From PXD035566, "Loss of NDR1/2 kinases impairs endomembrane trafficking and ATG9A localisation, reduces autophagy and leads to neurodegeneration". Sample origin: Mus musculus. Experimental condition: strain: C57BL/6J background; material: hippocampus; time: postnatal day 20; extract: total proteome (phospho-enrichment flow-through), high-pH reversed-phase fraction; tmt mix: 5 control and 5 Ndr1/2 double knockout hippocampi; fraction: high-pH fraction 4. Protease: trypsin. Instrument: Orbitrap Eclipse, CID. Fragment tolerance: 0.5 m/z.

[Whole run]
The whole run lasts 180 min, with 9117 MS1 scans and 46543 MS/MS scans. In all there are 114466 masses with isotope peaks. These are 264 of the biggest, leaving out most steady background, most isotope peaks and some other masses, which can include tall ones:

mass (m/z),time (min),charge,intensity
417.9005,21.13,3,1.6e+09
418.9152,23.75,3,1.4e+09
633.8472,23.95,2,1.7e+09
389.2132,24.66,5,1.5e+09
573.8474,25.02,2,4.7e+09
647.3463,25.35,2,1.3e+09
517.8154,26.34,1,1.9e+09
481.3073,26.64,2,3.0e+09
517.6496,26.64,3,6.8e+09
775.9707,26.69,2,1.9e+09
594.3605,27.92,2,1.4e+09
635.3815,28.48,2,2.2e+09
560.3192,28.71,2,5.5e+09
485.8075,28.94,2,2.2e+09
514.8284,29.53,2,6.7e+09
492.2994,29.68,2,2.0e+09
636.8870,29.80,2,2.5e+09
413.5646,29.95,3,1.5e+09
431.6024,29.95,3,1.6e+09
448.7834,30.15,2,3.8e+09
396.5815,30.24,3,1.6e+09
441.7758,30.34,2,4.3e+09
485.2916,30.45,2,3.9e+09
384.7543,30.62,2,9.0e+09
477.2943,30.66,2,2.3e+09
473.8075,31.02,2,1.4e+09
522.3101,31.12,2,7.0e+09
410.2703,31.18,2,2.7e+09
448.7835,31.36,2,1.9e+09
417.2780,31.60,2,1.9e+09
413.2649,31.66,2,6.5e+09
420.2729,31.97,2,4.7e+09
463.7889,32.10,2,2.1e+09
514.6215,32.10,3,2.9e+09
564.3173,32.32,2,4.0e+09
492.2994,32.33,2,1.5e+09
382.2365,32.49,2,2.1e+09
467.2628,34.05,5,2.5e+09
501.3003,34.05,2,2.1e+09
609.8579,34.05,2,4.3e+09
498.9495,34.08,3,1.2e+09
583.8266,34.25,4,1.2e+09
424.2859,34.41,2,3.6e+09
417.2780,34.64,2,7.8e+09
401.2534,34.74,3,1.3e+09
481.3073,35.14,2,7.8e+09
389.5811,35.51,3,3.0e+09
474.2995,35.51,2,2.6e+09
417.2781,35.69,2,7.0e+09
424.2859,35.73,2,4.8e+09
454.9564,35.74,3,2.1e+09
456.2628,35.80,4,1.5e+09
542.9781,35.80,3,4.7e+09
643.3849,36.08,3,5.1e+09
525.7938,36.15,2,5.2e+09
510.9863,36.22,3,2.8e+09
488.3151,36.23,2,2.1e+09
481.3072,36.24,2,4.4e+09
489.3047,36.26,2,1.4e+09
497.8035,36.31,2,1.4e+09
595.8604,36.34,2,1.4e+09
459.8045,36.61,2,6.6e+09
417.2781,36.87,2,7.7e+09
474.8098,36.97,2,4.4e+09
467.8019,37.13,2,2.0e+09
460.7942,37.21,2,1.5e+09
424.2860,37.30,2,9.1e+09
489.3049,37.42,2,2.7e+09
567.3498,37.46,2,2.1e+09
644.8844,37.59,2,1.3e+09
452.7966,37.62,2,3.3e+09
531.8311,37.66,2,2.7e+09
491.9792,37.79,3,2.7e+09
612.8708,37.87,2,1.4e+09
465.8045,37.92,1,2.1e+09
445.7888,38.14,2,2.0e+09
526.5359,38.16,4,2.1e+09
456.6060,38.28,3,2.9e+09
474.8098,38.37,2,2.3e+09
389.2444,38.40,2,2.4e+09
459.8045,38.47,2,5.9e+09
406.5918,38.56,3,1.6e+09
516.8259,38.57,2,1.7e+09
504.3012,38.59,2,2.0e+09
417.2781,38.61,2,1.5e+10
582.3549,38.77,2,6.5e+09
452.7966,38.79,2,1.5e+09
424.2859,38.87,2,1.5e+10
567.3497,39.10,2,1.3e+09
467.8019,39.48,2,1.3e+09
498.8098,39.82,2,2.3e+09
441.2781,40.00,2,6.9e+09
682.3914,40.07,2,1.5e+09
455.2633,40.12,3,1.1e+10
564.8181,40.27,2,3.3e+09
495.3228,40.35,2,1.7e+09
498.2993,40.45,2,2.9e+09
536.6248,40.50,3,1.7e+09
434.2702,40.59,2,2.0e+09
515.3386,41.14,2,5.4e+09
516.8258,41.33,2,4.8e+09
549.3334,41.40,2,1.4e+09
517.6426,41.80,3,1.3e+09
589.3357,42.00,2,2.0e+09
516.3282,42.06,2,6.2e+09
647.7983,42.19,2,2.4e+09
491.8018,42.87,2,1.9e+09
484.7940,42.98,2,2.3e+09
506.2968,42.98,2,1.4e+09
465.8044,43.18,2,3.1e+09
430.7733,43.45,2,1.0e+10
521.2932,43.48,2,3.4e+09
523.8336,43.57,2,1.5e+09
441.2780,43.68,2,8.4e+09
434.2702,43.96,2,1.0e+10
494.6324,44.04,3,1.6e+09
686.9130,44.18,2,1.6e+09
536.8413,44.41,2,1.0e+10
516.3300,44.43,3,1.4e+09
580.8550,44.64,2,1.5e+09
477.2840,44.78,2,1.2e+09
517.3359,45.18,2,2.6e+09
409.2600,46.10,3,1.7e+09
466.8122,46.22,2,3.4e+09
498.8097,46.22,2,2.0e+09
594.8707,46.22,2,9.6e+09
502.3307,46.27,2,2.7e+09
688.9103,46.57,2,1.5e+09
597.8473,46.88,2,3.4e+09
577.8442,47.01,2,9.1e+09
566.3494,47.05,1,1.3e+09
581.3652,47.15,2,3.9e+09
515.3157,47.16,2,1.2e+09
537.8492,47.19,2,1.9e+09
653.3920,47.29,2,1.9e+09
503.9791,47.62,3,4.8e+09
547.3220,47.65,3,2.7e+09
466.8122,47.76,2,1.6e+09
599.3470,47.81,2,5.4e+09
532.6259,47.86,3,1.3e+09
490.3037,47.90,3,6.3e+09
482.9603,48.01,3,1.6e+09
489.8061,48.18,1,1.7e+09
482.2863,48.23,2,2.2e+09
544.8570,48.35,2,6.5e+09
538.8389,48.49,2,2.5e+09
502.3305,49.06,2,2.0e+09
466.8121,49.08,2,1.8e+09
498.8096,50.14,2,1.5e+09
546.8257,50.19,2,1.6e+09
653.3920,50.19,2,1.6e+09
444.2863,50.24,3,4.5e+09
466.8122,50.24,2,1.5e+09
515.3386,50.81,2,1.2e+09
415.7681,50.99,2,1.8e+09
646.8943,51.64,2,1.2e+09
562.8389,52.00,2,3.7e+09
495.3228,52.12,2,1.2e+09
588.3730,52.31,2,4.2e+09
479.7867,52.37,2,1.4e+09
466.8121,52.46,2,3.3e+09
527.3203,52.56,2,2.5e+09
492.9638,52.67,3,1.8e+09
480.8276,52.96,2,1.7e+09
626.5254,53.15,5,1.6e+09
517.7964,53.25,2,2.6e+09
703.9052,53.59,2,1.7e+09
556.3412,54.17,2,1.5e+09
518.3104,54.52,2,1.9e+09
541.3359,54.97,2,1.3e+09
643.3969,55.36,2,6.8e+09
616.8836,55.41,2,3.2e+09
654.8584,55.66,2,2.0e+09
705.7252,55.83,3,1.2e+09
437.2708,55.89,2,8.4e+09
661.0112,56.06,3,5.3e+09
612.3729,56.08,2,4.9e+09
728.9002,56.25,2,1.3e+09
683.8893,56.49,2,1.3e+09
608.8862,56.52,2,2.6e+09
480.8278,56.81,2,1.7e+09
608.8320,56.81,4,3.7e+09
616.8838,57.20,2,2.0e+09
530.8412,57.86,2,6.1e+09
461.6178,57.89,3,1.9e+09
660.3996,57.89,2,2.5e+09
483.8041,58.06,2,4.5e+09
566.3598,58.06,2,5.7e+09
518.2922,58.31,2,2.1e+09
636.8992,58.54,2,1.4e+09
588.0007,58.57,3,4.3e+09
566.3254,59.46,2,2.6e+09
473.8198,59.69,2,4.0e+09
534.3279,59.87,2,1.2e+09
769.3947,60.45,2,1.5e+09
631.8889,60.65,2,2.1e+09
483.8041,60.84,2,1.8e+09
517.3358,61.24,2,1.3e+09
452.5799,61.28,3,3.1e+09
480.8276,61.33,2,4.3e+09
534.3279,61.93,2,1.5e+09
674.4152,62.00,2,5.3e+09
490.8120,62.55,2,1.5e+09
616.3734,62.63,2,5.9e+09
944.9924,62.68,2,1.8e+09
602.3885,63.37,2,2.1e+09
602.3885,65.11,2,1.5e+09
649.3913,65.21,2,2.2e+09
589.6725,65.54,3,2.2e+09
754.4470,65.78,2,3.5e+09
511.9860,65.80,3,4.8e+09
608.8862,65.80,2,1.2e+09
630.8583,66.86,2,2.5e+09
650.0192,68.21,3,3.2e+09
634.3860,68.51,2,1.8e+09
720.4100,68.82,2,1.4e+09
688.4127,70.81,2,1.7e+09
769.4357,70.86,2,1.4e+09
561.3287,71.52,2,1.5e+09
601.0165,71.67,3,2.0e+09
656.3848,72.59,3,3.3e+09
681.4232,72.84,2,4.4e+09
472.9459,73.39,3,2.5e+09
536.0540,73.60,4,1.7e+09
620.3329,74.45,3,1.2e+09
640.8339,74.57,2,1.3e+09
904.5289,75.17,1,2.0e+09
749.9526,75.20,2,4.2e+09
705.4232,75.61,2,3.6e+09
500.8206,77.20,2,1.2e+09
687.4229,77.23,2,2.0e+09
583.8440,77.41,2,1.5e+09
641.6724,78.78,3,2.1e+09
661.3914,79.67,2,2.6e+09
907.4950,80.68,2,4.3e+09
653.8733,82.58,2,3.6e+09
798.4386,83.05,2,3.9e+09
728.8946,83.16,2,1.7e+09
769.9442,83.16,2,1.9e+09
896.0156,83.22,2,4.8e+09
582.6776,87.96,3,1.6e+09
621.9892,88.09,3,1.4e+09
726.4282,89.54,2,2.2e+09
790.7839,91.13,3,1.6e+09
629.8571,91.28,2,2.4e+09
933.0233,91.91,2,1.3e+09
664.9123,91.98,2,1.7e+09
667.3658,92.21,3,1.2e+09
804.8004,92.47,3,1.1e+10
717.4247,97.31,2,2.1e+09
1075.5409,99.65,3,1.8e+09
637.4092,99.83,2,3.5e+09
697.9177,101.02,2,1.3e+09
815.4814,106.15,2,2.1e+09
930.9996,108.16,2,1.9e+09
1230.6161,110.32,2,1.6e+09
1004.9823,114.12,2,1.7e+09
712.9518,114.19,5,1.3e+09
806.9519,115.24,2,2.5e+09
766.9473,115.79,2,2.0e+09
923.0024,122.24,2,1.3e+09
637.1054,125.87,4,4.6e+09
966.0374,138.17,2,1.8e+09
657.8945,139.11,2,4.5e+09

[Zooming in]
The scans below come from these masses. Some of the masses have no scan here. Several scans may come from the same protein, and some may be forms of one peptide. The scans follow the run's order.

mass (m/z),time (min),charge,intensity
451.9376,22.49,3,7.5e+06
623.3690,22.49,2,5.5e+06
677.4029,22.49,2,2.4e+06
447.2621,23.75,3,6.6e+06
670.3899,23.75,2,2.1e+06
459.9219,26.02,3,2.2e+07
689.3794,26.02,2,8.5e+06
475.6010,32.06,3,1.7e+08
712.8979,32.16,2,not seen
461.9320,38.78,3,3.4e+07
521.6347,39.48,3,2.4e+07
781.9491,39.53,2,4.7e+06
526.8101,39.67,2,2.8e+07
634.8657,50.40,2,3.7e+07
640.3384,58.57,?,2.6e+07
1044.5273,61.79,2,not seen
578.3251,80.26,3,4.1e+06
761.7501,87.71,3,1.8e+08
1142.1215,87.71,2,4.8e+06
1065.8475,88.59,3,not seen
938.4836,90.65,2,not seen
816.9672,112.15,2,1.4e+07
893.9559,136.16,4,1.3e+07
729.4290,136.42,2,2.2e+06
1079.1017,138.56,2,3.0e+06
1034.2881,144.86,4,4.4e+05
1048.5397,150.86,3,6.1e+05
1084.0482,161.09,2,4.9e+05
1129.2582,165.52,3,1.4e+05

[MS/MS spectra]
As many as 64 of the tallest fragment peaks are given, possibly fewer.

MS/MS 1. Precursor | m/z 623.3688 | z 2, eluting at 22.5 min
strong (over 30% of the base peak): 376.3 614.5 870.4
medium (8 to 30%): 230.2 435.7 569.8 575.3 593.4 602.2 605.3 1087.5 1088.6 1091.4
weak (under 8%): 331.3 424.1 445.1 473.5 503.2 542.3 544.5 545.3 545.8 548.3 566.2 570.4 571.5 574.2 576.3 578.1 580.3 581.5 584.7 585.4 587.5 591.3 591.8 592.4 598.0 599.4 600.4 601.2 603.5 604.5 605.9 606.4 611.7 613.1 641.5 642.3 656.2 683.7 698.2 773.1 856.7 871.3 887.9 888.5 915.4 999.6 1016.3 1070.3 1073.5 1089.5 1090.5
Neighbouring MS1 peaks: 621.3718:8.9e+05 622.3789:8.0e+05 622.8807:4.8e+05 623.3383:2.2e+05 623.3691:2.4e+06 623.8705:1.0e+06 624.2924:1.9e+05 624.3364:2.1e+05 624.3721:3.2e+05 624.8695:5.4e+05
Top hit: [+229.1629]-RSADNPK[+229.1629] (tentative, 40%)
From: Ras-specific guanine nucleotide-releasing factor 1 (Rasgrf1, P27671), if the peptide is right
Fragment assignments:
- 376.3: y1
- 587.5: y3
- 544.5: b3
- 870.4: b6
- 435.7: b6++
- 570.4: y3-NH3
- 642.3: b4-NH3
- 614.5: p-H2O++
- 871.3: b6 iso1

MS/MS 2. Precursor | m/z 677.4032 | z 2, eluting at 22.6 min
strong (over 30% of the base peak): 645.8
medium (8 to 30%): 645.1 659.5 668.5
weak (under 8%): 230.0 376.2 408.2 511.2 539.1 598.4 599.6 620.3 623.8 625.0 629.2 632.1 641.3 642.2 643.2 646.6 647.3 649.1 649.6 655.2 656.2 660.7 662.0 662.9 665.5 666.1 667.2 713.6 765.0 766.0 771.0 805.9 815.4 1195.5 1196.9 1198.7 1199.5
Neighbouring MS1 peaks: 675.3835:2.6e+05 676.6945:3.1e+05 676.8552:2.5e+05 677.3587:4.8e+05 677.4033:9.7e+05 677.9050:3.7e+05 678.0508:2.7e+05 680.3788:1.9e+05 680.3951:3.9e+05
Top hit: [+229.1629]-HGDRSPVK[+229.1629] (fairly confident, 90%)
From: Lysosomal acid phosphatase (Acp2, P24638)
Fragment assignments:
- 659.5: y4
- 815.4: y5
- 539.1: b3
- 642.2: y4-NH3
- 511.2: a3
- 668.5: p-H2O++
- 660.7: y4 iso1

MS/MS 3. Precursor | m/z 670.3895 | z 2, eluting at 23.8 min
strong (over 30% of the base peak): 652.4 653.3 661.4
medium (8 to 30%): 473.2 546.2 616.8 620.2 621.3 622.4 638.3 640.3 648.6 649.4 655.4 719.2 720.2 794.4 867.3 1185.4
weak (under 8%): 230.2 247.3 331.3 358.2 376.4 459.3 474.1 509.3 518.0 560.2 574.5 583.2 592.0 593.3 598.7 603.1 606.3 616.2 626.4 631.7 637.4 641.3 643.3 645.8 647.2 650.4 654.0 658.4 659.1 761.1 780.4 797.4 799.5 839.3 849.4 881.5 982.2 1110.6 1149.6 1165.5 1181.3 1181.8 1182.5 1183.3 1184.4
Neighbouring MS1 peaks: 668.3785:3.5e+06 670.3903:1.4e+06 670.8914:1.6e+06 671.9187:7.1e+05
Top hit: [+229.1629]-TQSPHSPK[+229.1629] (confident, 99%)
From: Rho GTPase-activating protein 21 (Arhgap21, B7ZCJ1)
Fragment assignments:
- 376.4: y1
- 473.2: y2
- 560.2: y3
- 794.4: y5
- 881.5: y6
- 459.3: b2
- 546.2: b3
- 643.3: b4
- 780.4: b5
- 867.3: b6
- 358.2: y1-H2O
- 849.4: b6-H2O
- 661.4: p-H2O++
- 474.1: y2 iso1

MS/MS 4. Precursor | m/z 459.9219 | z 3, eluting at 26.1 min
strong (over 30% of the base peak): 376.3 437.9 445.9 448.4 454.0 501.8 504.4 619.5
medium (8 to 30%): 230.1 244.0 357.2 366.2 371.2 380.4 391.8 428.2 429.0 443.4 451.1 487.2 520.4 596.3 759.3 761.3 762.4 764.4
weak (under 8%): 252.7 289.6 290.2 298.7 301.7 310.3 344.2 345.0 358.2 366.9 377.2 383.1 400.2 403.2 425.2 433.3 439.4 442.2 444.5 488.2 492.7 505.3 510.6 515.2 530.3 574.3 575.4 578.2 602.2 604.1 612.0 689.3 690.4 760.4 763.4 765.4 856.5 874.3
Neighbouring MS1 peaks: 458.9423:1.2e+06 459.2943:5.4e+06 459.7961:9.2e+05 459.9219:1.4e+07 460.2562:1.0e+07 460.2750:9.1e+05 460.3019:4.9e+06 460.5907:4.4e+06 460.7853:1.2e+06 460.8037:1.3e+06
Top hit: [+229.1629]-HAGTYDQK[+229.1629] (confident, 99%)
From: Tubulin polymerization-promoting protein (Tppp, Q7TQD2)
Fragment assignments:
- 376.3: y1
- 504.4: y2
- 619.5: y3
- 391.8: y4++
- 442.2: y5++
- 596.3: b4
- 298.7: b4++
- 759.3: b5
- 380.4: b5++
- 874.3: b6
- 437.9: b6++
- 501.8: b7++
- 487.2: y2-NH3
- 764.4: y4-H2O
- 371.2: b5-H2O++
- 429.0: b6-H2O++
- 454.0: p-H2O+++
- 377.2: y1 iso1
- 505.3: y2 iso1
- 760.4: b5 iso1
- 765.4: y4-H2O iso1

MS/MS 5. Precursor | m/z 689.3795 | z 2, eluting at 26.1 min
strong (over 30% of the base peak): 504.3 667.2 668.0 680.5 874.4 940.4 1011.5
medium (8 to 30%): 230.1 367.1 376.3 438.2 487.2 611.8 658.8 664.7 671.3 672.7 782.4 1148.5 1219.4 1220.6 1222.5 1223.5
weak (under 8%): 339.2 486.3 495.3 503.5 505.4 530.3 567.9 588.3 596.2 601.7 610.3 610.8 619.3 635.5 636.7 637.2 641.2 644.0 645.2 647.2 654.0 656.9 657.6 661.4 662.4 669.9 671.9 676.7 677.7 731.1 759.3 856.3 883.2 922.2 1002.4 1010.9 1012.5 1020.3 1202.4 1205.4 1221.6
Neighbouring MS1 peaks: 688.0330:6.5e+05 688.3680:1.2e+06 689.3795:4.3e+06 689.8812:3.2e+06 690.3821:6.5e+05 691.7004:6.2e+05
Same neutral mass as scan 4, in a different charge state and at about the same time. The peaks in common include scan 4's b4, b5, b6, y1, y2 and y3.
Top hit: [+229.1629]-HAGTYDQK[+229.1629] (confident, 99%)
From: Tubulin polymerization-promoting protein (Tppp, Q7TQD2)
Fragment assignments:
- 376.3: y1
- 504.3: y2
- 619.3: y3
- 782.4: y4
- 940.4: y6
- 1011.5: y7
- 367.1: b1
- 438.2: b2
- 495.3: b3
- 596.2: b4
- 759.3: b5
- 874.4: b6
- 1002.4: b7
- 486.3: y2-H2O
- 487.2: y2-NH3
- 339.2: a1
- 680.5: p-H2O++
- 505.4: y2 iso1
- 1012.5: y7 iso1

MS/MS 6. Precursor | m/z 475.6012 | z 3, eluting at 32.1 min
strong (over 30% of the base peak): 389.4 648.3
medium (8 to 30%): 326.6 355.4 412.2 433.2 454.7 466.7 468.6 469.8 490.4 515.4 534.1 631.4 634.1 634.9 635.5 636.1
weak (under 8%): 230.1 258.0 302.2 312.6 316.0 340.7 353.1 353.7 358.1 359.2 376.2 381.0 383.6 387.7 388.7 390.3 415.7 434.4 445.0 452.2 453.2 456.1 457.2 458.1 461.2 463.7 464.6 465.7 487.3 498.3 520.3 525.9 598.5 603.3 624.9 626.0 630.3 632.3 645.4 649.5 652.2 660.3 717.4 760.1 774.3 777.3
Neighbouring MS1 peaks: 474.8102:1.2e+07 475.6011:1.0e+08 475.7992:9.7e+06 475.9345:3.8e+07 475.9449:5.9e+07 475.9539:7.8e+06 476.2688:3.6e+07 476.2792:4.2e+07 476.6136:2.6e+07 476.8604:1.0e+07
Top hit: [+229.1629]-ERFDQSGK[+229.1629] (confident, 99%)
From: Tubulin polymerization-promoting protein (Tppp, Q7TQD2)
Fragment assignments:
- 376.2: y1
- 433.2: y2
- 520.3: y3
- 648.3: y4
- 534.1: y7++
- 515.4: b2
- 777.3: b4
- 389.4: b4++
- 453.2: b5++
- 630.3: y4-H2O
- 631.4: y4-NH3
- 469.8: p-H2O+++
- 434.4: y2 iso1
- 632.3: y4-NH3 iso1

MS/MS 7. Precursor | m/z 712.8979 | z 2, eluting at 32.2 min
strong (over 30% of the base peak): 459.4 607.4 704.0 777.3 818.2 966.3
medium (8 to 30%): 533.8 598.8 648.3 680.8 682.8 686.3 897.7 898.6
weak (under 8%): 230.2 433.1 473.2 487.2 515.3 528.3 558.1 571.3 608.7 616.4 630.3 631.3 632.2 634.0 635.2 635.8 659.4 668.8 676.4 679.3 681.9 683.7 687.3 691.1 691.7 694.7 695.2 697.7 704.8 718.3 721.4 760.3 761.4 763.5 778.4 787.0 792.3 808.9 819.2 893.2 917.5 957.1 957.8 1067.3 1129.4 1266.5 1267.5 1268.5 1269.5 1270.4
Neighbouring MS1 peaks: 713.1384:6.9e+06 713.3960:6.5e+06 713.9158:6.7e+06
The same neutral mass as scan 6, in a different charge state and at about the same time. The peaks in common include scan 6's b2, b4, y2, y4 and y7++.
Top hit: [+229.1629]-ERFDQSGK[+229.1629] (confident, 99%)
From: Tubulin polymerization-promoting protein (Tppp, Q7TQD2)
Fragment assignments:
- 433.1: y2
- 648.3: y4
- 763.5: y5
- 533.8: y7++
- 515.3: b2
- 777.3: b4
- 630.3: y4-H2O
- 631.3: y4-NH3
- 760.3: b4-NH3
- 487.2: a2
- 704.0: p-H2O++
- 632.2: y4-NH3 iso1
- 761.4: b4-NH3 iso1
- 778.4: b4 iso1

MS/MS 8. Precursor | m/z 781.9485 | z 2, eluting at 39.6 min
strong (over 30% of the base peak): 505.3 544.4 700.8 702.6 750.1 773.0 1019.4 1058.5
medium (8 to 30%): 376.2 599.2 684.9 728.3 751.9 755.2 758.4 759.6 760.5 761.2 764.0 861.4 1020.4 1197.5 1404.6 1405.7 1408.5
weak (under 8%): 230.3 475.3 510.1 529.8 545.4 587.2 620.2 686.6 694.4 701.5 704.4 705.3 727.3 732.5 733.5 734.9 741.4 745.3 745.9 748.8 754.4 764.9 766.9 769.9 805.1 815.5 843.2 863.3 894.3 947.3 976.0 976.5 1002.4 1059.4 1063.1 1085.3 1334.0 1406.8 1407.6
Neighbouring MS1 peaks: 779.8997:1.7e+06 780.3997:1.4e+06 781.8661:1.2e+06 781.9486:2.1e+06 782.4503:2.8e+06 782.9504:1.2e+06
Top hit: [+229.1629]-K[+229.1629]DQLDSVSGR (confident, 99%)
From: DmX-like protein 2 (Dmxl2, Q8BPN8)
Fragment assignments:
- 505.3: y5
- 620.2: y6
- 861.4: y8
- 976.5: y9
- 702.6: b2
- 1058.5: b5
- 773.0: p-H2O++
- 1059.4: b5 iso1

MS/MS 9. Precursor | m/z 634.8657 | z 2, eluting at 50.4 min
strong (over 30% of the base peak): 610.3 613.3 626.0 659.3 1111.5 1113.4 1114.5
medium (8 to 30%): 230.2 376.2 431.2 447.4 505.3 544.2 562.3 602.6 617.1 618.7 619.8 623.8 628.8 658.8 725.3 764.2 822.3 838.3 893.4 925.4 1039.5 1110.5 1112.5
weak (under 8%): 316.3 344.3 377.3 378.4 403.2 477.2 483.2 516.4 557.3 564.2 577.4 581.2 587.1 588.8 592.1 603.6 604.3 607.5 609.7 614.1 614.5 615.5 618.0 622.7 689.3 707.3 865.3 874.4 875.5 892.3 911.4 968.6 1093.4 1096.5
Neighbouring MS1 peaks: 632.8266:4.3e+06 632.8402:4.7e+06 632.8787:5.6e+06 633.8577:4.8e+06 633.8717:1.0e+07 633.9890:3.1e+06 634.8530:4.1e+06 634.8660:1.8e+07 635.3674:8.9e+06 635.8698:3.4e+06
Top hit: [+229.1629]-NSLDYAK[+229.1629] (confident, 99%)
From: Ras-specific guanine nucleotide-releasing factor 1 (Rasgrf1, P27671)
Fragment assignments:
- 376.2: y1
- 447.4: y2
- 610.3: y3
- 725.3: y4
- 838.3: y5
- 925.4: y6
- 431.2: b2
- 544.2: b3
- 659.3: b4
- 822.3: b5
- 893.4: b6
- 707.3: y4-H2O
- 875.5: b6-H2O
- 316.3: a1
- 403.2: a2
- 516.4: a3
- 626.0: p-H2O++
- 377.3: y1 iso1

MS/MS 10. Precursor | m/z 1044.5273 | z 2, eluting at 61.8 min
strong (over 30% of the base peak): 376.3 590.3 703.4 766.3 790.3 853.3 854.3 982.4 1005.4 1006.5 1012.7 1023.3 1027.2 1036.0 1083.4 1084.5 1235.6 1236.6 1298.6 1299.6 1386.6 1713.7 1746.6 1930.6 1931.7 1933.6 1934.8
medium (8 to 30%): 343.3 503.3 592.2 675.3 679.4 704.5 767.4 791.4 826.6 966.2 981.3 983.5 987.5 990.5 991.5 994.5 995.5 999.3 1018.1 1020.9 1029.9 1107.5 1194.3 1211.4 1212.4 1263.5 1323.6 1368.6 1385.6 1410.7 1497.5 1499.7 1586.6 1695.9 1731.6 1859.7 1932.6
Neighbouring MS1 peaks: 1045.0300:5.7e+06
Top hit: [+229.1629]-LC[+57.0215]SLSSQTESSSSEK[+229.1629] (confident, 99%)
From: HECT domain E3 ubiquitin protein ligase 4 (Hectd4, E9Q2E4)
Fragment assignments:
- 376.3: y1
- 592.2: y3
- 679.4: y4
- 766.3: y5
- 853.3: y6
- 982.4: y7
- 1083.4: y8
- 1211.4: y9
- 1298.6: y10
- 1385.6: y11
- 343.3: b1
- 503.3: b2
- 590.3: b3
- 703.4: b4
- 790.3: b5
- 1005.4: b7
- 1235.6: b9
- 1368.6: y11-NH3
- 987.5: b7-H2O
- 675.3: a4
- 767.4: y5 iso1
- 791.4: b5 iso1
- 854.3: y6 iso1
- 983.5: y7 iso1

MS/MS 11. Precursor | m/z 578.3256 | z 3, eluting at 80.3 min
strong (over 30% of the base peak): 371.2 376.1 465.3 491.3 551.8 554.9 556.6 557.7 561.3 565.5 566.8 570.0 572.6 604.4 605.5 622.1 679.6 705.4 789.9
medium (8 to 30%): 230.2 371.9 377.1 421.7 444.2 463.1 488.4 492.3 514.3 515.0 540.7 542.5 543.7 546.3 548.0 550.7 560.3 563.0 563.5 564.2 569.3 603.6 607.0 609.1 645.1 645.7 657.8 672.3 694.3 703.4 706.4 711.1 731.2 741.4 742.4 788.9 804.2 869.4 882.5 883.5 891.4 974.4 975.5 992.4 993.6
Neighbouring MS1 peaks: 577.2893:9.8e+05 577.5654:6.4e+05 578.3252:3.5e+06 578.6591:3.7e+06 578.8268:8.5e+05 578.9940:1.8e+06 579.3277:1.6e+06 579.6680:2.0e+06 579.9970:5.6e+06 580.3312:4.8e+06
Top hit: [+229.1629]-VDNFVSTHLDK[+229.1629] (confident, 99%)
From: Biorientation of chromosomes in cell division protein 1 (Bod1, Q5SQY2)
Fragment assignments:
- 376.1: y1
- 491.3: y2
- 604.4: y3
- 741.4: y4
- 371.2: y4++
- 421.7: y5++
- 465.3: y6++
- 515.0: y7++
- 444.2: b2
- 705.4: b4
- 804.2: b5
- 891.4: b6
- 992.4: b7
- 565.5: b8++
- 622.1: b9++
- 679.6: b10++
- 572.6: p-H2O+++
- 377.1: y1 iso1
- 492.3: y2 iso1
- 706.4: b4 iso1
- 742.4: y4 iso1

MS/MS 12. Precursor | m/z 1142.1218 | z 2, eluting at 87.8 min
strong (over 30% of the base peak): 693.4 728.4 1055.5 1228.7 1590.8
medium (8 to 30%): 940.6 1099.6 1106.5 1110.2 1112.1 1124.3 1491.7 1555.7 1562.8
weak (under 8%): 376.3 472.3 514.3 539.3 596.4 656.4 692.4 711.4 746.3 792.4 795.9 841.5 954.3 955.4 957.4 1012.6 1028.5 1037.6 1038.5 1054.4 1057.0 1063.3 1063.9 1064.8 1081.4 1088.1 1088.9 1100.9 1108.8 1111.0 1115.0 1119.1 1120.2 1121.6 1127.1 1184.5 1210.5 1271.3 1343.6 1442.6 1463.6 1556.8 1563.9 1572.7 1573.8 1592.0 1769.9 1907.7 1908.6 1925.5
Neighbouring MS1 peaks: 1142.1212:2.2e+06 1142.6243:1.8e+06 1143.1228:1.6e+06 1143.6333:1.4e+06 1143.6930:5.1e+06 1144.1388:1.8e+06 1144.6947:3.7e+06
Top hit: [+229.1629]-AGRVDLVDESGYVPGYK[+229.1629] (confident, 99%)
From: Tubulin polymerization-promoting protein (Tppp, Q7TQD2)
Fragment assignments:
- 376.3: y1
- 539.3: y2
- 693.4: y4
- 792.4: y5
- 955.4: y6
- 1012.6: y7
- 1099.6: y8
- 1228.7: y9
- 1343.6: y10
- 1555.7: y12
- 1769.9: y14
- 514.3: b3
- 728.4: b5
- 841.5: b6
- 940.6: b7
- 1055.5: b8
- 1184.5: b9
- 1491.7: b12
- 746.3: b12++
- 1590.8: b13
- 795.9: b13++
- 711.4: b5-NH3
- 1037.6: b8-H2O
- 1572.7: b13-H2O
- 1562.8: a13
- 1556.8: y12 iso1
- 1592.0: b13 iso1

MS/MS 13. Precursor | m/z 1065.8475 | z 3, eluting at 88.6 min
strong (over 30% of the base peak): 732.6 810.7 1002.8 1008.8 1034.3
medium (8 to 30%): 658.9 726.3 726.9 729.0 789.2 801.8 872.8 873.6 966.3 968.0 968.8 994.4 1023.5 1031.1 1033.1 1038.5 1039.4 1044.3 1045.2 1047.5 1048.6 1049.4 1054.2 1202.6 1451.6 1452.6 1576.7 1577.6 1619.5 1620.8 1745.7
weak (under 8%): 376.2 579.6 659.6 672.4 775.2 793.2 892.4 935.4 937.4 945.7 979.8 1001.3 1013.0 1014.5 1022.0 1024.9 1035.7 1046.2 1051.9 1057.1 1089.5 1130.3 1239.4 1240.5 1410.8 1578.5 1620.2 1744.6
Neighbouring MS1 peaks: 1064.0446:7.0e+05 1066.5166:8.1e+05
Top hit: [+229.1629]-HIVSWGYEDM[+15.9949]LPAPDSNTGSSSENK[+229.1629] (fairly confident, 90%)
From: HECT domain E3 ubiquitin protein ligase 4 (Hectd4, E9Q2E4)
Fragment assignments:
- 376.2: y1
- 793.2: y5
- 937.4: y7
- 1038.5: y8
- 1239.4: y10
- 1451.6: y12
- 726.3: y12++
- 1619.5: y14
- 810.7: y14++
- 579.6: b3
- 658.9: b9++
- 732.6: b10++
- 1576.7: b11
- 789.2: b11++
- 1744.6: b13
- 872.8: b13++
- 1130.3: b18++
- 1410.8: b24++
- 1039.4: y8 iso1
- 1240.5: y10 iso1
- 1452.6: y12 iso1
- 1577.6: b11 iso1
- 1745.7: b13 iso1

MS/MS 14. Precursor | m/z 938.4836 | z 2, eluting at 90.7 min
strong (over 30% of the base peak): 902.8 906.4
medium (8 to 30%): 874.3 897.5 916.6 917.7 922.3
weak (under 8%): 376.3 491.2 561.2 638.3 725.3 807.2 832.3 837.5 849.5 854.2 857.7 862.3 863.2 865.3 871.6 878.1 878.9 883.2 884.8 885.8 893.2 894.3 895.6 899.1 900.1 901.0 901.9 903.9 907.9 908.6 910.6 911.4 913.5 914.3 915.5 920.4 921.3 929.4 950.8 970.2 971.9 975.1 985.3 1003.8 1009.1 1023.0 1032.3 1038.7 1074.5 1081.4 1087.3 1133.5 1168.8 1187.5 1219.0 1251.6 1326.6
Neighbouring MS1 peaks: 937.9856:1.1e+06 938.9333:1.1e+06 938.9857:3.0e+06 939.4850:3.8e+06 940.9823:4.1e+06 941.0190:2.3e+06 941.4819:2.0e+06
Top hit: [+229.1629]-ESDM[+15.9949]IM[+15.9949]AFSINK[+229.1629] (fairly confident, 90%)
From: DmX-like protein 2 (Dmxl2, Q8BPN8)
Fragment assignments:
- 376.3: y1
- 837.5: y5
- 561.2: b3

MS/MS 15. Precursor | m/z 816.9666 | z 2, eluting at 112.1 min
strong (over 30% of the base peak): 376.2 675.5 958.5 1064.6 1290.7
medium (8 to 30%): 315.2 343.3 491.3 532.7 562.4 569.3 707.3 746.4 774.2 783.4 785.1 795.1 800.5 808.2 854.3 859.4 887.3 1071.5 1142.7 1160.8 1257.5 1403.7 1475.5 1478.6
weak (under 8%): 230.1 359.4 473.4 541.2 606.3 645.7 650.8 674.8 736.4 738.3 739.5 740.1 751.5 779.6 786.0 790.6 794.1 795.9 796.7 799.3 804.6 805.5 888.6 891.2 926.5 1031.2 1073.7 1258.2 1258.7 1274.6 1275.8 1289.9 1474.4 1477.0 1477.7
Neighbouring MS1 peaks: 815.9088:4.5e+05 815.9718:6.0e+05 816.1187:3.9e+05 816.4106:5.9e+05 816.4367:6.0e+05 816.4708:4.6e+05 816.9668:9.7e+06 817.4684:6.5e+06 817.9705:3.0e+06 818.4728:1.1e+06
Top hit: [+229.1629]-LPEPLFTDDK[+229.1629] (fairly confident, 90%)
Fragment assignments:
- 376.2: y1
- 491.3: y2
- 606.3: y3
- 707.3: y4
- 854.3: y5
- 1064.6: y7
- 532.7: y7++
- 1290.7: y9
- 343.3: b1
- 569.3: b3
- 779.6: b5
- 926.5: b6
- 1142.7: b8
- 1257.5: b9
- 359.4: y1-NH3
- 473.4: y2-H2O
- 315.2: a1
- 541.2: a3
- 751.5: a5
- 808.2: p-H2O++

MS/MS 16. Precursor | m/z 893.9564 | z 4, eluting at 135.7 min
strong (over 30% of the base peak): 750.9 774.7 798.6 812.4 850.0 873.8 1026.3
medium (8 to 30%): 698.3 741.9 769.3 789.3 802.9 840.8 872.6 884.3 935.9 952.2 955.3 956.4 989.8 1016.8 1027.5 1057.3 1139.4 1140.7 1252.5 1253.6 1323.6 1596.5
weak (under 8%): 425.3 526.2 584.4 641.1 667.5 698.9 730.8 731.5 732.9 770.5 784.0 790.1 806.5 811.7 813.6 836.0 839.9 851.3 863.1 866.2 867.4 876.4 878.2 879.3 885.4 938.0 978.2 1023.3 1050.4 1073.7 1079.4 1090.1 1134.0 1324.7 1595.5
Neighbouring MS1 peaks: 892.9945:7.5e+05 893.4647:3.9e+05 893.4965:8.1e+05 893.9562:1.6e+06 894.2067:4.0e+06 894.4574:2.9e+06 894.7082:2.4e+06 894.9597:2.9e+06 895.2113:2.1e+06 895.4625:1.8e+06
Top hit: [+229.1629]-DGTRDYTEIDSIPPLPLHALLAADQDTSYR (confident, 99%)
From: DmX-like protein 2 (Dmxl2, Q8BPN8)
Fragment assignments:
- 526.2: y4
- 641.1: y5
- 769.3: y6
- 884.3: y7
- 955.3: y8
- 1026.3: y9
- 1139.4: y10
- 1252.5: y11
- 1323.6: y12
- 730.8: y13++
- 836.0: y15++
- 989.8: y18++
- 802.9: y22+++
- 584.4: b8++
- 698.3: b10++
- 741.9: b11++
- 798.6: b12++
- 952.2: b15++
- 1057.3: b17++
- 750.9: b18+++
- 774.7: b19+++
- 812.4: b20+++
- 850.0: b21+++
- 873.8: b22+++
- 1016.8: b26+++
- 866.2: y7-H2O
- 789.3: b12-H2O++
- 956.4: y8 iso1
- 1027.5: y9 iso1
- 1324.7: y12 iso1

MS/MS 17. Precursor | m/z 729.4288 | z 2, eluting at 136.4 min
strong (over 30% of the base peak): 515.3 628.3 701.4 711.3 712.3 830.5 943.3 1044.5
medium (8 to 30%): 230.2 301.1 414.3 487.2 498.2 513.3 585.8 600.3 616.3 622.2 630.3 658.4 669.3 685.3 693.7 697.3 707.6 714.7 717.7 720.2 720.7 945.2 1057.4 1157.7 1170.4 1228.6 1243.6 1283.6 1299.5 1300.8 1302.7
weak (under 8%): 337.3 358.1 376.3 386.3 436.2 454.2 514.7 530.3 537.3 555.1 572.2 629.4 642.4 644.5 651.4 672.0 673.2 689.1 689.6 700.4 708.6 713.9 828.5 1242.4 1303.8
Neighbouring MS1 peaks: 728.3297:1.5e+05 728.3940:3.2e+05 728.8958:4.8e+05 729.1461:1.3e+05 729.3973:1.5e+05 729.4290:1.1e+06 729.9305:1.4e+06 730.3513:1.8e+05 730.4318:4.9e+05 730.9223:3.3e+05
Top hit: [+229.1629]-AIVDTVDNLLR (confident, 99%)
From: Adhesion G protein-coupled receptor L2 (Adgrl2, Q8JZZ7)
Fragment assignments:
- 515.3: y4
- 630.3: y5
- 830.5: y7
- 1044.5: y9
- 1157.7: y10
- 301.1: b1
- 414.3: b2
- 513.3: b3
- 628.3: b4
- 828.5: b6
- 943.3: b7
- 1057.4: b8
- 1170.4: b9
- 1283.6: b10
- 498.2: y4-NH3
- 711.3: b5-H2O
- 386.3: a2
- 600.3: a4
- 720.2: p-H2O++
- 629.4: b4 iso1

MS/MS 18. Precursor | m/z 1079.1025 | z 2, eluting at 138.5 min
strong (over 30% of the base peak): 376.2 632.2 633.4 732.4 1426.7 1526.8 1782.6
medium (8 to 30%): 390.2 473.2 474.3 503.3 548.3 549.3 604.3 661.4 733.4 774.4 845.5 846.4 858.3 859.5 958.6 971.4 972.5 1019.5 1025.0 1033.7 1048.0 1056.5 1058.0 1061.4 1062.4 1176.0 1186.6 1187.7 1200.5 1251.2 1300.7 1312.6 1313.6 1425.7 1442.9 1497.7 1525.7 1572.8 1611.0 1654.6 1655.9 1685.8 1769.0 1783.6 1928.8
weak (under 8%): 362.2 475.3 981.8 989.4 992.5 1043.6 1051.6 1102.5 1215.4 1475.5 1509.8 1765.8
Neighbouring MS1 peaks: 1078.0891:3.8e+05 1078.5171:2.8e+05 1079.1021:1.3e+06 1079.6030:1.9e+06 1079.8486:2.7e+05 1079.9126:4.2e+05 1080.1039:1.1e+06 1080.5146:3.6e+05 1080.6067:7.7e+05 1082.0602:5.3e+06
Top hit: [+229.1629]-C[+57.0215]IEPELNNLIALGDK[+229.1629] (confident, 99%)
From: Exocyst complex component 1 (Exoc1, Q8R3S6)
Fragment assignments:
- 376.2: y1
- 548.3: y3
- 661.4: y4
- 732.4: y5
- 845.5: y6
- 958.6: y7
- 1186.6: y9
- 1525.7: y12
- 390.2: b1
- 503.3: b2
- 632.2: b3
- 858.3: b5
- 971.4: b6
- 1312.6: b9
- 1425.7: b10
- 473.2: y2-H2O
- 362.2: a1
- 604.3: a3
- 549.3: y3 iso1
- 633.4: b3 iso1
- 733.4: y5 iso1
- 846.4: y6 iso1
- 972.5: b6 iso1

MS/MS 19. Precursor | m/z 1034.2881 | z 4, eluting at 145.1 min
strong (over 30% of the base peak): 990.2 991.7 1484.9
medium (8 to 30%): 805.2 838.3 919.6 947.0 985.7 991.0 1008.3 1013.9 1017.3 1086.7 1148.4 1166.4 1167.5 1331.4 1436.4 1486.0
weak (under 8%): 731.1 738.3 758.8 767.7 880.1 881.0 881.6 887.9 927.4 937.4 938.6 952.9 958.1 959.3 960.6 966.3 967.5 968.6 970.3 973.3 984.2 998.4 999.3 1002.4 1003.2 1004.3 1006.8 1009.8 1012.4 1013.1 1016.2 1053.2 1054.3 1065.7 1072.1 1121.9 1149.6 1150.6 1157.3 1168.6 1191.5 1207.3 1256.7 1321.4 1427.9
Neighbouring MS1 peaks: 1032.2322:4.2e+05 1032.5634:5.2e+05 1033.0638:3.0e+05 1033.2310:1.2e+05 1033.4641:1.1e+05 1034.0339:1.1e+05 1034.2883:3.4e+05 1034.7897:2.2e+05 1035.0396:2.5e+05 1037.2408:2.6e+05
Top hit: [+229.1629]-DYTEIDSIPPLPLHALLAADQDTSYRISEDSTK[+229.1629] isolated at M+1 (fairly confident, 85%)
From: DmX-like protein 2 (Dmxl2, Q8BPN8)
Fragment assignments:
- 990.2: y25+++
- 738.3: b4
- 966.3: b6
- 1166.4: b8
- 947.0: b15++
- 1008.3: y7 or y16++
- 1167.5: b8 iso1

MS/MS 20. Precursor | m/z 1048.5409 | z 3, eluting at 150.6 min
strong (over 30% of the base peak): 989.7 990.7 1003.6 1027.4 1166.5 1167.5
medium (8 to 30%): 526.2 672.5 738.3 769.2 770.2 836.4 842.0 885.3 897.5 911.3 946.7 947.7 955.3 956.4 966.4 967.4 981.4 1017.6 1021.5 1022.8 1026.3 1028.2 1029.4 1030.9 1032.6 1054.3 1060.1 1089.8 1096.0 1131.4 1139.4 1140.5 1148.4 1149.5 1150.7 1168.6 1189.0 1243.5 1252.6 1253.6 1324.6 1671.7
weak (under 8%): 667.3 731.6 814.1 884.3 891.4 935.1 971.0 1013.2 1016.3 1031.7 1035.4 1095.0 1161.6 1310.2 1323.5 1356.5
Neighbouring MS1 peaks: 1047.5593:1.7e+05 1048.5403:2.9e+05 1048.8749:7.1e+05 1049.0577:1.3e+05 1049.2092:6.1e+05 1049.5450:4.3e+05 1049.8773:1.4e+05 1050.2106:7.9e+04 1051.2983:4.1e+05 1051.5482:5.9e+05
Relative to scan 16, the neutral mass is about 429.20 Da lighter. Shared peaks include that scan's y4, y6, y7, y8, y9, y10, y12 and y18++.
Top hit: [+229.1629]-DYTEIDSIPPLPLHALLAADQDTSYR (fairly confident, 90%)
From: DmX-like protein 2 (Dmxl2, Q8BPN8)
Fragment assignments:
- 526.2: y4
- 769.2: y6
- 884.3: y7
- 955.3: y8
- 1026.3: y9
- 1139.4: y10
- 1323.5: y12
- 989.7: y18++
- 1089.8: y20++
- 738.3: b4
- 966.4: b6
- 1166.5: b8
- 911.3: b14++
- 946.7: b15++
- 1060.1: b17++
- 1095.0: b18++
- 1035.4: b7-H2O
- 1148.4: b8-H2O
- 1252.6: y11 or b21++
- 956.4: y8 iso1
- 967.4: b6 iso1

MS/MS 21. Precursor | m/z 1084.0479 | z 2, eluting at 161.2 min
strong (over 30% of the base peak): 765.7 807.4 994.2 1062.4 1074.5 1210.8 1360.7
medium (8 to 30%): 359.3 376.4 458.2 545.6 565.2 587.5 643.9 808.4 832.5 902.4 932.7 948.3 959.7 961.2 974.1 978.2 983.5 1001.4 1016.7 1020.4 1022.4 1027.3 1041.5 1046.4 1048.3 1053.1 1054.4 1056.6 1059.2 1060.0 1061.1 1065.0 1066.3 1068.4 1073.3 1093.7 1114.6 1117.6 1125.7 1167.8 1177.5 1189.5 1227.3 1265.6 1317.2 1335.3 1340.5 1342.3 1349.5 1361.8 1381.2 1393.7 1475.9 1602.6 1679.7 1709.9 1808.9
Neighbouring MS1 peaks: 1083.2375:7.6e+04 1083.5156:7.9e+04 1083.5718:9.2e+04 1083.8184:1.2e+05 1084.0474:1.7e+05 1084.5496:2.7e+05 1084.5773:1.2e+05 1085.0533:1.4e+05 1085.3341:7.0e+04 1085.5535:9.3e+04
Top hit: [+229.1629]-EVSFDGNDLENMVLSLR (confident, 99%)
From: HECT domain E3 ubiquitin protein ligase 4 (Hectd4, E9Q2E4)
Fragment assignments:
- 587.5: y5
- 832.5: y7
- 1074.5: y9
- 1360.7: y12
- 1475.9: y13
- 1709.9: y15
- 1808.9: y16
- 359.3: b1
- 458.2: b2
- 807.4: b5
- 1093.7: b8
- 1679.7: b13
- 1056.6: y9-H2O
- 1189.5: y10 or b9-NH3
- 808.4: b5 iso1
- 1361.8: y12 iso1

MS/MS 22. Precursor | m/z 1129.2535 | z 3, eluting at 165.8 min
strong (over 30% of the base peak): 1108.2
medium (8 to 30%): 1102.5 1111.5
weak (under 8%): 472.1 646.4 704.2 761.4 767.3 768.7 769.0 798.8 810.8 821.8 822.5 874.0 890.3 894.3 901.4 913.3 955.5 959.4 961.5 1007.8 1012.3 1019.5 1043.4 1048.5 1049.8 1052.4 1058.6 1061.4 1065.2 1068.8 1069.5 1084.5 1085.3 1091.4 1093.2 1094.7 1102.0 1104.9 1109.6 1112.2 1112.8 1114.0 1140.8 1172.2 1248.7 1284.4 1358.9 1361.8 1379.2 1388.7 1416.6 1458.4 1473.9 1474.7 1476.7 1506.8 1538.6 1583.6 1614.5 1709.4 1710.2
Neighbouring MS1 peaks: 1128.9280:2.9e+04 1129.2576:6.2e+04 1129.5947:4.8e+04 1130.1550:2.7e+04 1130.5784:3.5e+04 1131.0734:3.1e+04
Top hit: unidentified

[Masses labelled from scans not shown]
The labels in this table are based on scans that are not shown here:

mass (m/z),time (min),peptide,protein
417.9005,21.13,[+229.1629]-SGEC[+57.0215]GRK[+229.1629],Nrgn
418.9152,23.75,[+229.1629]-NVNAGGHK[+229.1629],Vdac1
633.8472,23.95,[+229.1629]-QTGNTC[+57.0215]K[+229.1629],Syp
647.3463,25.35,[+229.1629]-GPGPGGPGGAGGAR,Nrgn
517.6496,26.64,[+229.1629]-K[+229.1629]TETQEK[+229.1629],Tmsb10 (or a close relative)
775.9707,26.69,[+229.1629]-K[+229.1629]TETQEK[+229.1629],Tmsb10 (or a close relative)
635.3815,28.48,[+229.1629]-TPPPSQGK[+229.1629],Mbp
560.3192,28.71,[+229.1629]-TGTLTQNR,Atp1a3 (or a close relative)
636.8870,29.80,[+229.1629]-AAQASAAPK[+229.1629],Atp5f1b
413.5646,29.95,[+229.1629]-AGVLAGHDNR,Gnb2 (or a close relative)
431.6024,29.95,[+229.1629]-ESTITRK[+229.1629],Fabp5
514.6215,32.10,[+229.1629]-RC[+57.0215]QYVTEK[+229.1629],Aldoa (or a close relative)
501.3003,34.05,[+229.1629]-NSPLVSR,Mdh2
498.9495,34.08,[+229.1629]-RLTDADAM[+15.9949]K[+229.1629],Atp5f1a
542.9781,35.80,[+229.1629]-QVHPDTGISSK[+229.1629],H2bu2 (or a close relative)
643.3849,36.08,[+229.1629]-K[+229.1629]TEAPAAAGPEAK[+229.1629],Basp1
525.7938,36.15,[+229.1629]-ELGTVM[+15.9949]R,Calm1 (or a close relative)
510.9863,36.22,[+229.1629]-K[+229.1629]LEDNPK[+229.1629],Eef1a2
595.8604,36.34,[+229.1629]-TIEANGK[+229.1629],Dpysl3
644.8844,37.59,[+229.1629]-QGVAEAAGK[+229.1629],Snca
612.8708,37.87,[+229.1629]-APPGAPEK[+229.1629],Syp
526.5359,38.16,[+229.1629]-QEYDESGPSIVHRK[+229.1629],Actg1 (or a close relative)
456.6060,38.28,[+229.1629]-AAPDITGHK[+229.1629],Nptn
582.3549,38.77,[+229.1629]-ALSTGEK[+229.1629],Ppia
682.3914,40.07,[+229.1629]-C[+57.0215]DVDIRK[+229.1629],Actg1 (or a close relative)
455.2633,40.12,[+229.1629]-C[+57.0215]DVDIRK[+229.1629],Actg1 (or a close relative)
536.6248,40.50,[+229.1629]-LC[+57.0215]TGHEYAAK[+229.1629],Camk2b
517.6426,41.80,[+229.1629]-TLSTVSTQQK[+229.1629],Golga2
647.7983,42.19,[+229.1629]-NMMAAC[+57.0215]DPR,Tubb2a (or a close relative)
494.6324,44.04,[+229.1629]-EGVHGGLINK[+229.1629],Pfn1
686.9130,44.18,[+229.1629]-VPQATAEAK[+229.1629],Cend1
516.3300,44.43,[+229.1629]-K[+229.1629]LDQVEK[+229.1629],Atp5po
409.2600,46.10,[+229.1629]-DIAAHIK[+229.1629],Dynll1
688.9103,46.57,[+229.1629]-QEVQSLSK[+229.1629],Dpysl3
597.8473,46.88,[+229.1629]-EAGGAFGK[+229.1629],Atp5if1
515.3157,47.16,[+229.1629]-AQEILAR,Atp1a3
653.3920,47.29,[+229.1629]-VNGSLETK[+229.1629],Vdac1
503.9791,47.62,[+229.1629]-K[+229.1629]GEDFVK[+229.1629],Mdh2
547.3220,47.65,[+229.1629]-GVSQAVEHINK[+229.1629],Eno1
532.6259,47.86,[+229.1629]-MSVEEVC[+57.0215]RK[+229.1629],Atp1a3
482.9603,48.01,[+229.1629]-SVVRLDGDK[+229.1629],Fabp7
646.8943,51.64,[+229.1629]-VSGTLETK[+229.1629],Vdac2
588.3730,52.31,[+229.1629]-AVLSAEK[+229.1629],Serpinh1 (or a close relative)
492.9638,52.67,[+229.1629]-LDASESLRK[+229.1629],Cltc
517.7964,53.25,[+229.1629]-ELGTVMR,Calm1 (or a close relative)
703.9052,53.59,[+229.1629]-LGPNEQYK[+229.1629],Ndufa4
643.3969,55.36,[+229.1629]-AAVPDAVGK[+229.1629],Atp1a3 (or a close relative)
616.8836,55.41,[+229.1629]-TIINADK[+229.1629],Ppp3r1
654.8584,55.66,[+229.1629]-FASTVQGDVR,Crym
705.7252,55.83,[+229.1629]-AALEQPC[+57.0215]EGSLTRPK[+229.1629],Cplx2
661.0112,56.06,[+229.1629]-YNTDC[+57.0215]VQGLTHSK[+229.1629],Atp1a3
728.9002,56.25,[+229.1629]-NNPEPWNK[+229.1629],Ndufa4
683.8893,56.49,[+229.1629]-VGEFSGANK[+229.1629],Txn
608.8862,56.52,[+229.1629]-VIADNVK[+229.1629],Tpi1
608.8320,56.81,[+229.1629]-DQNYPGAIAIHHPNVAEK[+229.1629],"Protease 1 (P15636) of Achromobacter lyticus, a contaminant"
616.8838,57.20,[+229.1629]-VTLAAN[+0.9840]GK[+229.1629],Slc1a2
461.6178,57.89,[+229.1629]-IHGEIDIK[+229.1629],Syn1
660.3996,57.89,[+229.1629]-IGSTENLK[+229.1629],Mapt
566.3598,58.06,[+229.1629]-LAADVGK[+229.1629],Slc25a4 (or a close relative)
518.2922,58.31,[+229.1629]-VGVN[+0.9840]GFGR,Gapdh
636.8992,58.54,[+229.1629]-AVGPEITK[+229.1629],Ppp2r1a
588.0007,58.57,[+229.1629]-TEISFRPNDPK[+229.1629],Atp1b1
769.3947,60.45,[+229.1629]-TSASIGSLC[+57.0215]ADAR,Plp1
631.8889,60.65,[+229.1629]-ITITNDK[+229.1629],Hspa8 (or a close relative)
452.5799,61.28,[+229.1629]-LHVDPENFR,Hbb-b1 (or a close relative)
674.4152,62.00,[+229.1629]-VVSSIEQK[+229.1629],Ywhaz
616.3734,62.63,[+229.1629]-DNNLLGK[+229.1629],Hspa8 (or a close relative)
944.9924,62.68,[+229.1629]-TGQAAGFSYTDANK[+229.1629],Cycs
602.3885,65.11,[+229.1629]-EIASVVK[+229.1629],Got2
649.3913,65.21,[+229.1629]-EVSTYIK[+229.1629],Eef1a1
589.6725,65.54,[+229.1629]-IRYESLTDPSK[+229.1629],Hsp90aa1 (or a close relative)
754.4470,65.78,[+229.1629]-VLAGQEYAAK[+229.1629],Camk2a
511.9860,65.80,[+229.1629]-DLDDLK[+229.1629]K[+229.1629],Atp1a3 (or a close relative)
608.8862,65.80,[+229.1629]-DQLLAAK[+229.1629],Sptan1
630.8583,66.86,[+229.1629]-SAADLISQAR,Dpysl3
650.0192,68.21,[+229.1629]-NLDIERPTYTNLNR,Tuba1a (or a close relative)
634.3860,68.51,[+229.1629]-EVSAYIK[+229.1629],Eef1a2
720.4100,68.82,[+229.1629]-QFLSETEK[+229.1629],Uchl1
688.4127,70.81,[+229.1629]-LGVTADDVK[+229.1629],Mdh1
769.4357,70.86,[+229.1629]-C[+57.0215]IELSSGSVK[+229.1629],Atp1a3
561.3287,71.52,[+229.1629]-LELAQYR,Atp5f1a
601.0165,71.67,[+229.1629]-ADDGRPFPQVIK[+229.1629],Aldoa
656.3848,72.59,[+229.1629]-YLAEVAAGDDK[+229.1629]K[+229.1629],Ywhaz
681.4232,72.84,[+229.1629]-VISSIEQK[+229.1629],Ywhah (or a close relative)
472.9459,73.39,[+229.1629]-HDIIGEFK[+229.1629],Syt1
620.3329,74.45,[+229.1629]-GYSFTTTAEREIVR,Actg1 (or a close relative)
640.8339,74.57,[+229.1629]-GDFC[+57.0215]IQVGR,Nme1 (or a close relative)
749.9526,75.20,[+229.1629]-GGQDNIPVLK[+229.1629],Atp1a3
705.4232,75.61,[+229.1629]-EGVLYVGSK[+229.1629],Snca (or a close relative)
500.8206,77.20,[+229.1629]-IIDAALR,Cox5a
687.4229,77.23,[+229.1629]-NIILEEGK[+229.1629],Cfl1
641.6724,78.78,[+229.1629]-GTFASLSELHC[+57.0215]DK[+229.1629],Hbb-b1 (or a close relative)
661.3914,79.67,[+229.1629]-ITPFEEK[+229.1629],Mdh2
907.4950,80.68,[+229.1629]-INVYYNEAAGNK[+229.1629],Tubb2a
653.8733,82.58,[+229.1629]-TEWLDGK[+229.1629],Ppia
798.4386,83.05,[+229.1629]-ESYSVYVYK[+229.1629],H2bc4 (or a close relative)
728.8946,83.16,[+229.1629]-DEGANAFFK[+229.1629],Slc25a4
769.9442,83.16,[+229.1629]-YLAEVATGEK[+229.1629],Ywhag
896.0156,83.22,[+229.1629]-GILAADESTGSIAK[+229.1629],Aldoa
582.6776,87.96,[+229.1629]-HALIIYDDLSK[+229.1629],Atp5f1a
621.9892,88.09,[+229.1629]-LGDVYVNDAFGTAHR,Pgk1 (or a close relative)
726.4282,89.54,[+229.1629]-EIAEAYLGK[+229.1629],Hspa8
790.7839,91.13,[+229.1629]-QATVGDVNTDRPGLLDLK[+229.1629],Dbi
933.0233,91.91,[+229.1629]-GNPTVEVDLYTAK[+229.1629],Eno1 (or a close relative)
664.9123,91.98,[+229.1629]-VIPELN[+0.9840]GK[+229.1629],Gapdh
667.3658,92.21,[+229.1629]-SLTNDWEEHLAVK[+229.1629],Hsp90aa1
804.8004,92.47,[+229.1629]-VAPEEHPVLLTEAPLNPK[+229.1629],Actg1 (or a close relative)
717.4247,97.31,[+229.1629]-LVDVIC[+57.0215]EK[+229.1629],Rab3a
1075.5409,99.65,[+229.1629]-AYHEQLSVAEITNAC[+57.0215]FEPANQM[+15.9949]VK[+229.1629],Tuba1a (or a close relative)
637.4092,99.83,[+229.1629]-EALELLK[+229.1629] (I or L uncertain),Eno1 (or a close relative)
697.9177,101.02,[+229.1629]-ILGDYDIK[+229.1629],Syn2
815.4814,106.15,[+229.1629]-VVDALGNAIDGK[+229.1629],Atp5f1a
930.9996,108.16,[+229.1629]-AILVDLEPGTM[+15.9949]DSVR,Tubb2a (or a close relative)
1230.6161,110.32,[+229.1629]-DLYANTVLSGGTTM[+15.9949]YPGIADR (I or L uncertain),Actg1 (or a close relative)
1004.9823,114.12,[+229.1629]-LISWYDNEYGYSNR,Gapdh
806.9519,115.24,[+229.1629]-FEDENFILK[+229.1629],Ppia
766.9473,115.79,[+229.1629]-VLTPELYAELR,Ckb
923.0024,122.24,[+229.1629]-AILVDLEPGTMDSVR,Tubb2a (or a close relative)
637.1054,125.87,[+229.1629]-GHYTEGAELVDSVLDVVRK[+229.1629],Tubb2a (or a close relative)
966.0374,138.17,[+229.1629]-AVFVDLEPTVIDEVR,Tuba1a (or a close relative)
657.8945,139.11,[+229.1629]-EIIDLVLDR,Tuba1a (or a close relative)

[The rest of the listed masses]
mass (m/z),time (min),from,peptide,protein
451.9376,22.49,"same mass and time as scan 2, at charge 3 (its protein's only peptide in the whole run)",[+229.1629]-HGDRSPVK[+229.1629],Acp2 (rests on one peptide)
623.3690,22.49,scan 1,[+229.1629]-RSADNPK[+229.1629] (only a guess),"Rasgrf1, if the peptide is right"
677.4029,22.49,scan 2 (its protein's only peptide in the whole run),[+229.1629]-HGDRSPVK[+229.1629],Acp2 (rests on one peptide)
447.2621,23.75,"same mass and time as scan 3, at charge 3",[+229.1629]-TQSPHSPK[+229.1629],Arhgap21
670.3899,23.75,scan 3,[+229.1629]-TQSPHSPK[+229.1629],Arhgap21
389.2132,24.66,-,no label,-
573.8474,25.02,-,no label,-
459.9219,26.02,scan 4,[+229.1629]-HAGTYDQK[+229.1629],Tppp
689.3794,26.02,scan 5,[+229.1629]-HAGTYDQK[+229.1629],Tppp
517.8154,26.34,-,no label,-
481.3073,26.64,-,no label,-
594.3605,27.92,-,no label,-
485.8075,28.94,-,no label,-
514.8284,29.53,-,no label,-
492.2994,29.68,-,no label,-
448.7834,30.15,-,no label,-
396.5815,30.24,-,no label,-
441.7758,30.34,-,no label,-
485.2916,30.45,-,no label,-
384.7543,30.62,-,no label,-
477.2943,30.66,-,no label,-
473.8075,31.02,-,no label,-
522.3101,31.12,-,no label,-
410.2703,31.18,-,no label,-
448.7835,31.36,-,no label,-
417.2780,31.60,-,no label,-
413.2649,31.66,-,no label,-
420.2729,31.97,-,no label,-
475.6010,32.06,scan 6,[+229.1629]-ERFDQSGK[+229.1629],Tppp
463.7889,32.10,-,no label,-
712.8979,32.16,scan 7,[+229.1629]-ERFDQSGK[+229.1629],Tppp
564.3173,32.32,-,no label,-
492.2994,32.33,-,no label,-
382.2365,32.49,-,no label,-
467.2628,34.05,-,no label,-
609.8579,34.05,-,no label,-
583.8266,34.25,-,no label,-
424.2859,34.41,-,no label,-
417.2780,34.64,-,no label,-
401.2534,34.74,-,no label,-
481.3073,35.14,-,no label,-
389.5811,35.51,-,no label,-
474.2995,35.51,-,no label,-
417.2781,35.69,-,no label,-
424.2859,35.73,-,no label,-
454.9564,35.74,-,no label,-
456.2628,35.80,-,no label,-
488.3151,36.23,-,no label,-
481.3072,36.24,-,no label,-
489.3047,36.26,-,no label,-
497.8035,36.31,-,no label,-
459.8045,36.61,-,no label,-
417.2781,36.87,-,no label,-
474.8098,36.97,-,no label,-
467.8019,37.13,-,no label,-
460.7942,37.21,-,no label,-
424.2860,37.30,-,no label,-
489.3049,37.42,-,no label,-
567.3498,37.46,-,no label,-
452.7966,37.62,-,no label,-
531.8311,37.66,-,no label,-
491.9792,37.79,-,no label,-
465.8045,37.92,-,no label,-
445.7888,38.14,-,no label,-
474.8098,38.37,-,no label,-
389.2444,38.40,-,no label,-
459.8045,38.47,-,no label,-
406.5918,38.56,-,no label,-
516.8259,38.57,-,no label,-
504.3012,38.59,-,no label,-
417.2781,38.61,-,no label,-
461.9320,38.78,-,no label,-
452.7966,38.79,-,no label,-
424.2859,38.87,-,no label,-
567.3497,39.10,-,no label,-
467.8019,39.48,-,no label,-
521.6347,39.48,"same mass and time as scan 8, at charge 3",[+229.1629]-K[+229.1629]DQLDSVSGR,Dmxl2
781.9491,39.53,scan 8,[+229.1629]-K[+229.1629]DQLDSVSGR,Dmxl2
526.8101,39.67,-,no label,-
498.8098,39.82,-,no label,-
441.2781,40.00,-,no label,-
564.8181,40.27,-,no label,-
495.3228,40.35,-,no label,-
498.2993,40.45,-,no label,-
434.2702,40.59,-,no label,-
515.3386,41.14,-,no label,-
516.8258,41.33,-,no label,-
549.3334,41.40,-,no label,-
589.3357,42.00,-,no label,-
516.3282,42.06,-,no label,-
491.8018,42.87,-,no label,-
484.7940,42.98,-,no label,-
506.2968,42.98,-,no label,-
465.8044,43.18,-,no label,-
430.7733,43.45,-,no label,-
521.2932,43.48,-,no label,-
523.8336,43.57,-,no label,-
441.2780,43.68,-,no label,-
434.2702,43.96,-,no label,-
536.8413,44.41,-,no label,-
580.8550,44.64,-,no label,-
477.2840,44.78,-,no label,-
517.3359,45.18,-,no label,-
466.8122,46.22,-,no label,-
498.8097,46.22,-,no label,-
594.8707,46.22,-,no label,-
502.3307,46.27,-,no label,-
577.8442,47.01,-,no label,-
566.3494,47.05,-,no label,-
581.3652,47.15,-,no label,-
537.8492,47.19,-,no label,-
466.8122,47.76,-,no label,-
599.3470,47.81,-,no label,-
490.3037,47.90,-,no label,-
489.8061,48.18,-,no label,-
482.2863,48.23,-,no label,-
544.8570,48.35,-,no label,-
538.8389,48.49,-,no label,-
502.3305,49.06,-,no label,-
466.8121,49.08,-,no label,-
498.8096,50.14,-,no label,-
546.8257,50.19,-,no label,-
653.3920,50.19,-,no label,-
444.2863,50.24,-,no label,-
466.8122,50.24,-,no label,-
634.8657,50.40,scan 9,[+229.1629]-NSLDYAK[+229.1629],Rasgrf1
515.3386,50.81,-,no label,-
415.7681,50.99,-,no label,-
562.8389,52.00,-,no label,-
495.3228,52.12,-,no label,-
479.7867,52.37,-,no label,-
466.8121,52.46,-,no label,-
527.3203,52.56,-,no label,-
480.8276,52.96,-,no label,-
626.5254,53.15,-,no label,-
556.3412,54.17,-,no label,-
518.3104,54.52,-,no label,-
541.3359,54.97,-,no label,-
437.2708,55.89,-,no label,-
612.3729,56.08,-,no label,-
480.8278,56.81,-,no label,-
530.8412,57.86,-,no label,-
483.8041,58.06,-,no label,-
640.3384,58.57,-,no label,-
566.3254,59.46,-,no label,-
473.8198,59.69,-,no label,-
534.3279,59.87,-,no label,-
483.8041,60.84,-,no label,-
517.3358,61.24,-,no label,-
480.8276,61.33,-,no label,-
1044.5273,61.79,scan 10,[+229.1629]-LC[+57.0215]SLSSQTESSSSEK[+229.1629],Hectd4
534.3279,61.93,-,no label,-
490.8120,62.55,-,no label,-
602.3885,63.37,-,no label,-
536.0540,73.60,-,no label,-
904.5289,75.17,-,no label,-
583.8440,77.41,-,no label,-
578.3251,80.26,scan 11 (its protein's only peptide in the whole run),[+229.1629]-VDNFVSTHLDK[+229.1629],Bod1 (rests on one peptide)
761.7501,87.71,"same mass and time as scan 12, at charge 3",[+229.1629]-AGRVDLVDESGYVPGYK[+229.1629],Tppp
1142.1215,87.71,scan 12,[+229.1629]-AGRVDLVDESGYVPGYK[+229.1629],Tppp
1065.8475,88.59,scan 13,[+229.1629]-HIVSWGYEDM[+15.9949]LPAPDSNTGSSSENK[+229.1629],Hectd4
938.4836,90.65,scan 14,[+229.1629]-ESDM[+15.9949]IM[+15.9949]AFSINK[+229.1629],Dmxl2
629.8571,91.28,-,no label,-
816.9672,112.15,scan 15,[+229.1629]-LPEPLFTDDK[+229.1629],-
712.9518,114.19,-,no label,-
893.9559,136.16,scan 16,[+229.1629]-DGTRDYTEIDSIPPLPLHALLAADQDTSYR,Dmxl2
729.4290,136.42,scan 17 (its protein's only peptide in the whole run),[+229.1629]-AIVDTVDNLLR,Adgrl2 (rests on one peptide)
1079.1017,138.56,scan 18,[+229.1629]-C[+57.0215]IEPELNNLIALGDK[+229.1629],Exoc1
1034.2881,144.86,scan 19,[+229.1629]-DYTEIDSIPPLPLHALLAADQDTSYRISEDSTK[+229.1629] isolated at M+1,Dmxl2
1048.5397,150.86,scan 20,[+229.1629]-DYTEIDSIPPLPLHALLAADQDTSYR,Dmxl2
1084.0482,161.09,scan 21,[+229.1629]-EVSFDGNDLENMVLSLR,Hectd4
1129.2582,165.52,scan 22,no label,-

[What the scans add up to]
- Scans 4, 5, 6, 7 and 12: 3 peptides of Tubulin polymerization-promoting protein (Tppp, Q7TQD2). These scans cover residues 177-184 and 189-213 of its 218 residues.
- Scans 8, 14, 16, 19 and 20: 5 peptides of DmX-like protein 2 (Dmxl2, Q8BPN8). These scans cover residues 1414-1450, 1920-1929 and 2655-2666 of its 3032 residues.
- Scans 10, 13 and 21: 3 peptides of HECT domain E3 ubiquitin protein ligase 4 (Hectd4, E9Q2E4). These scans cover residues 284-308, 1431-1447 and 1721-1735 of its 4418 residues.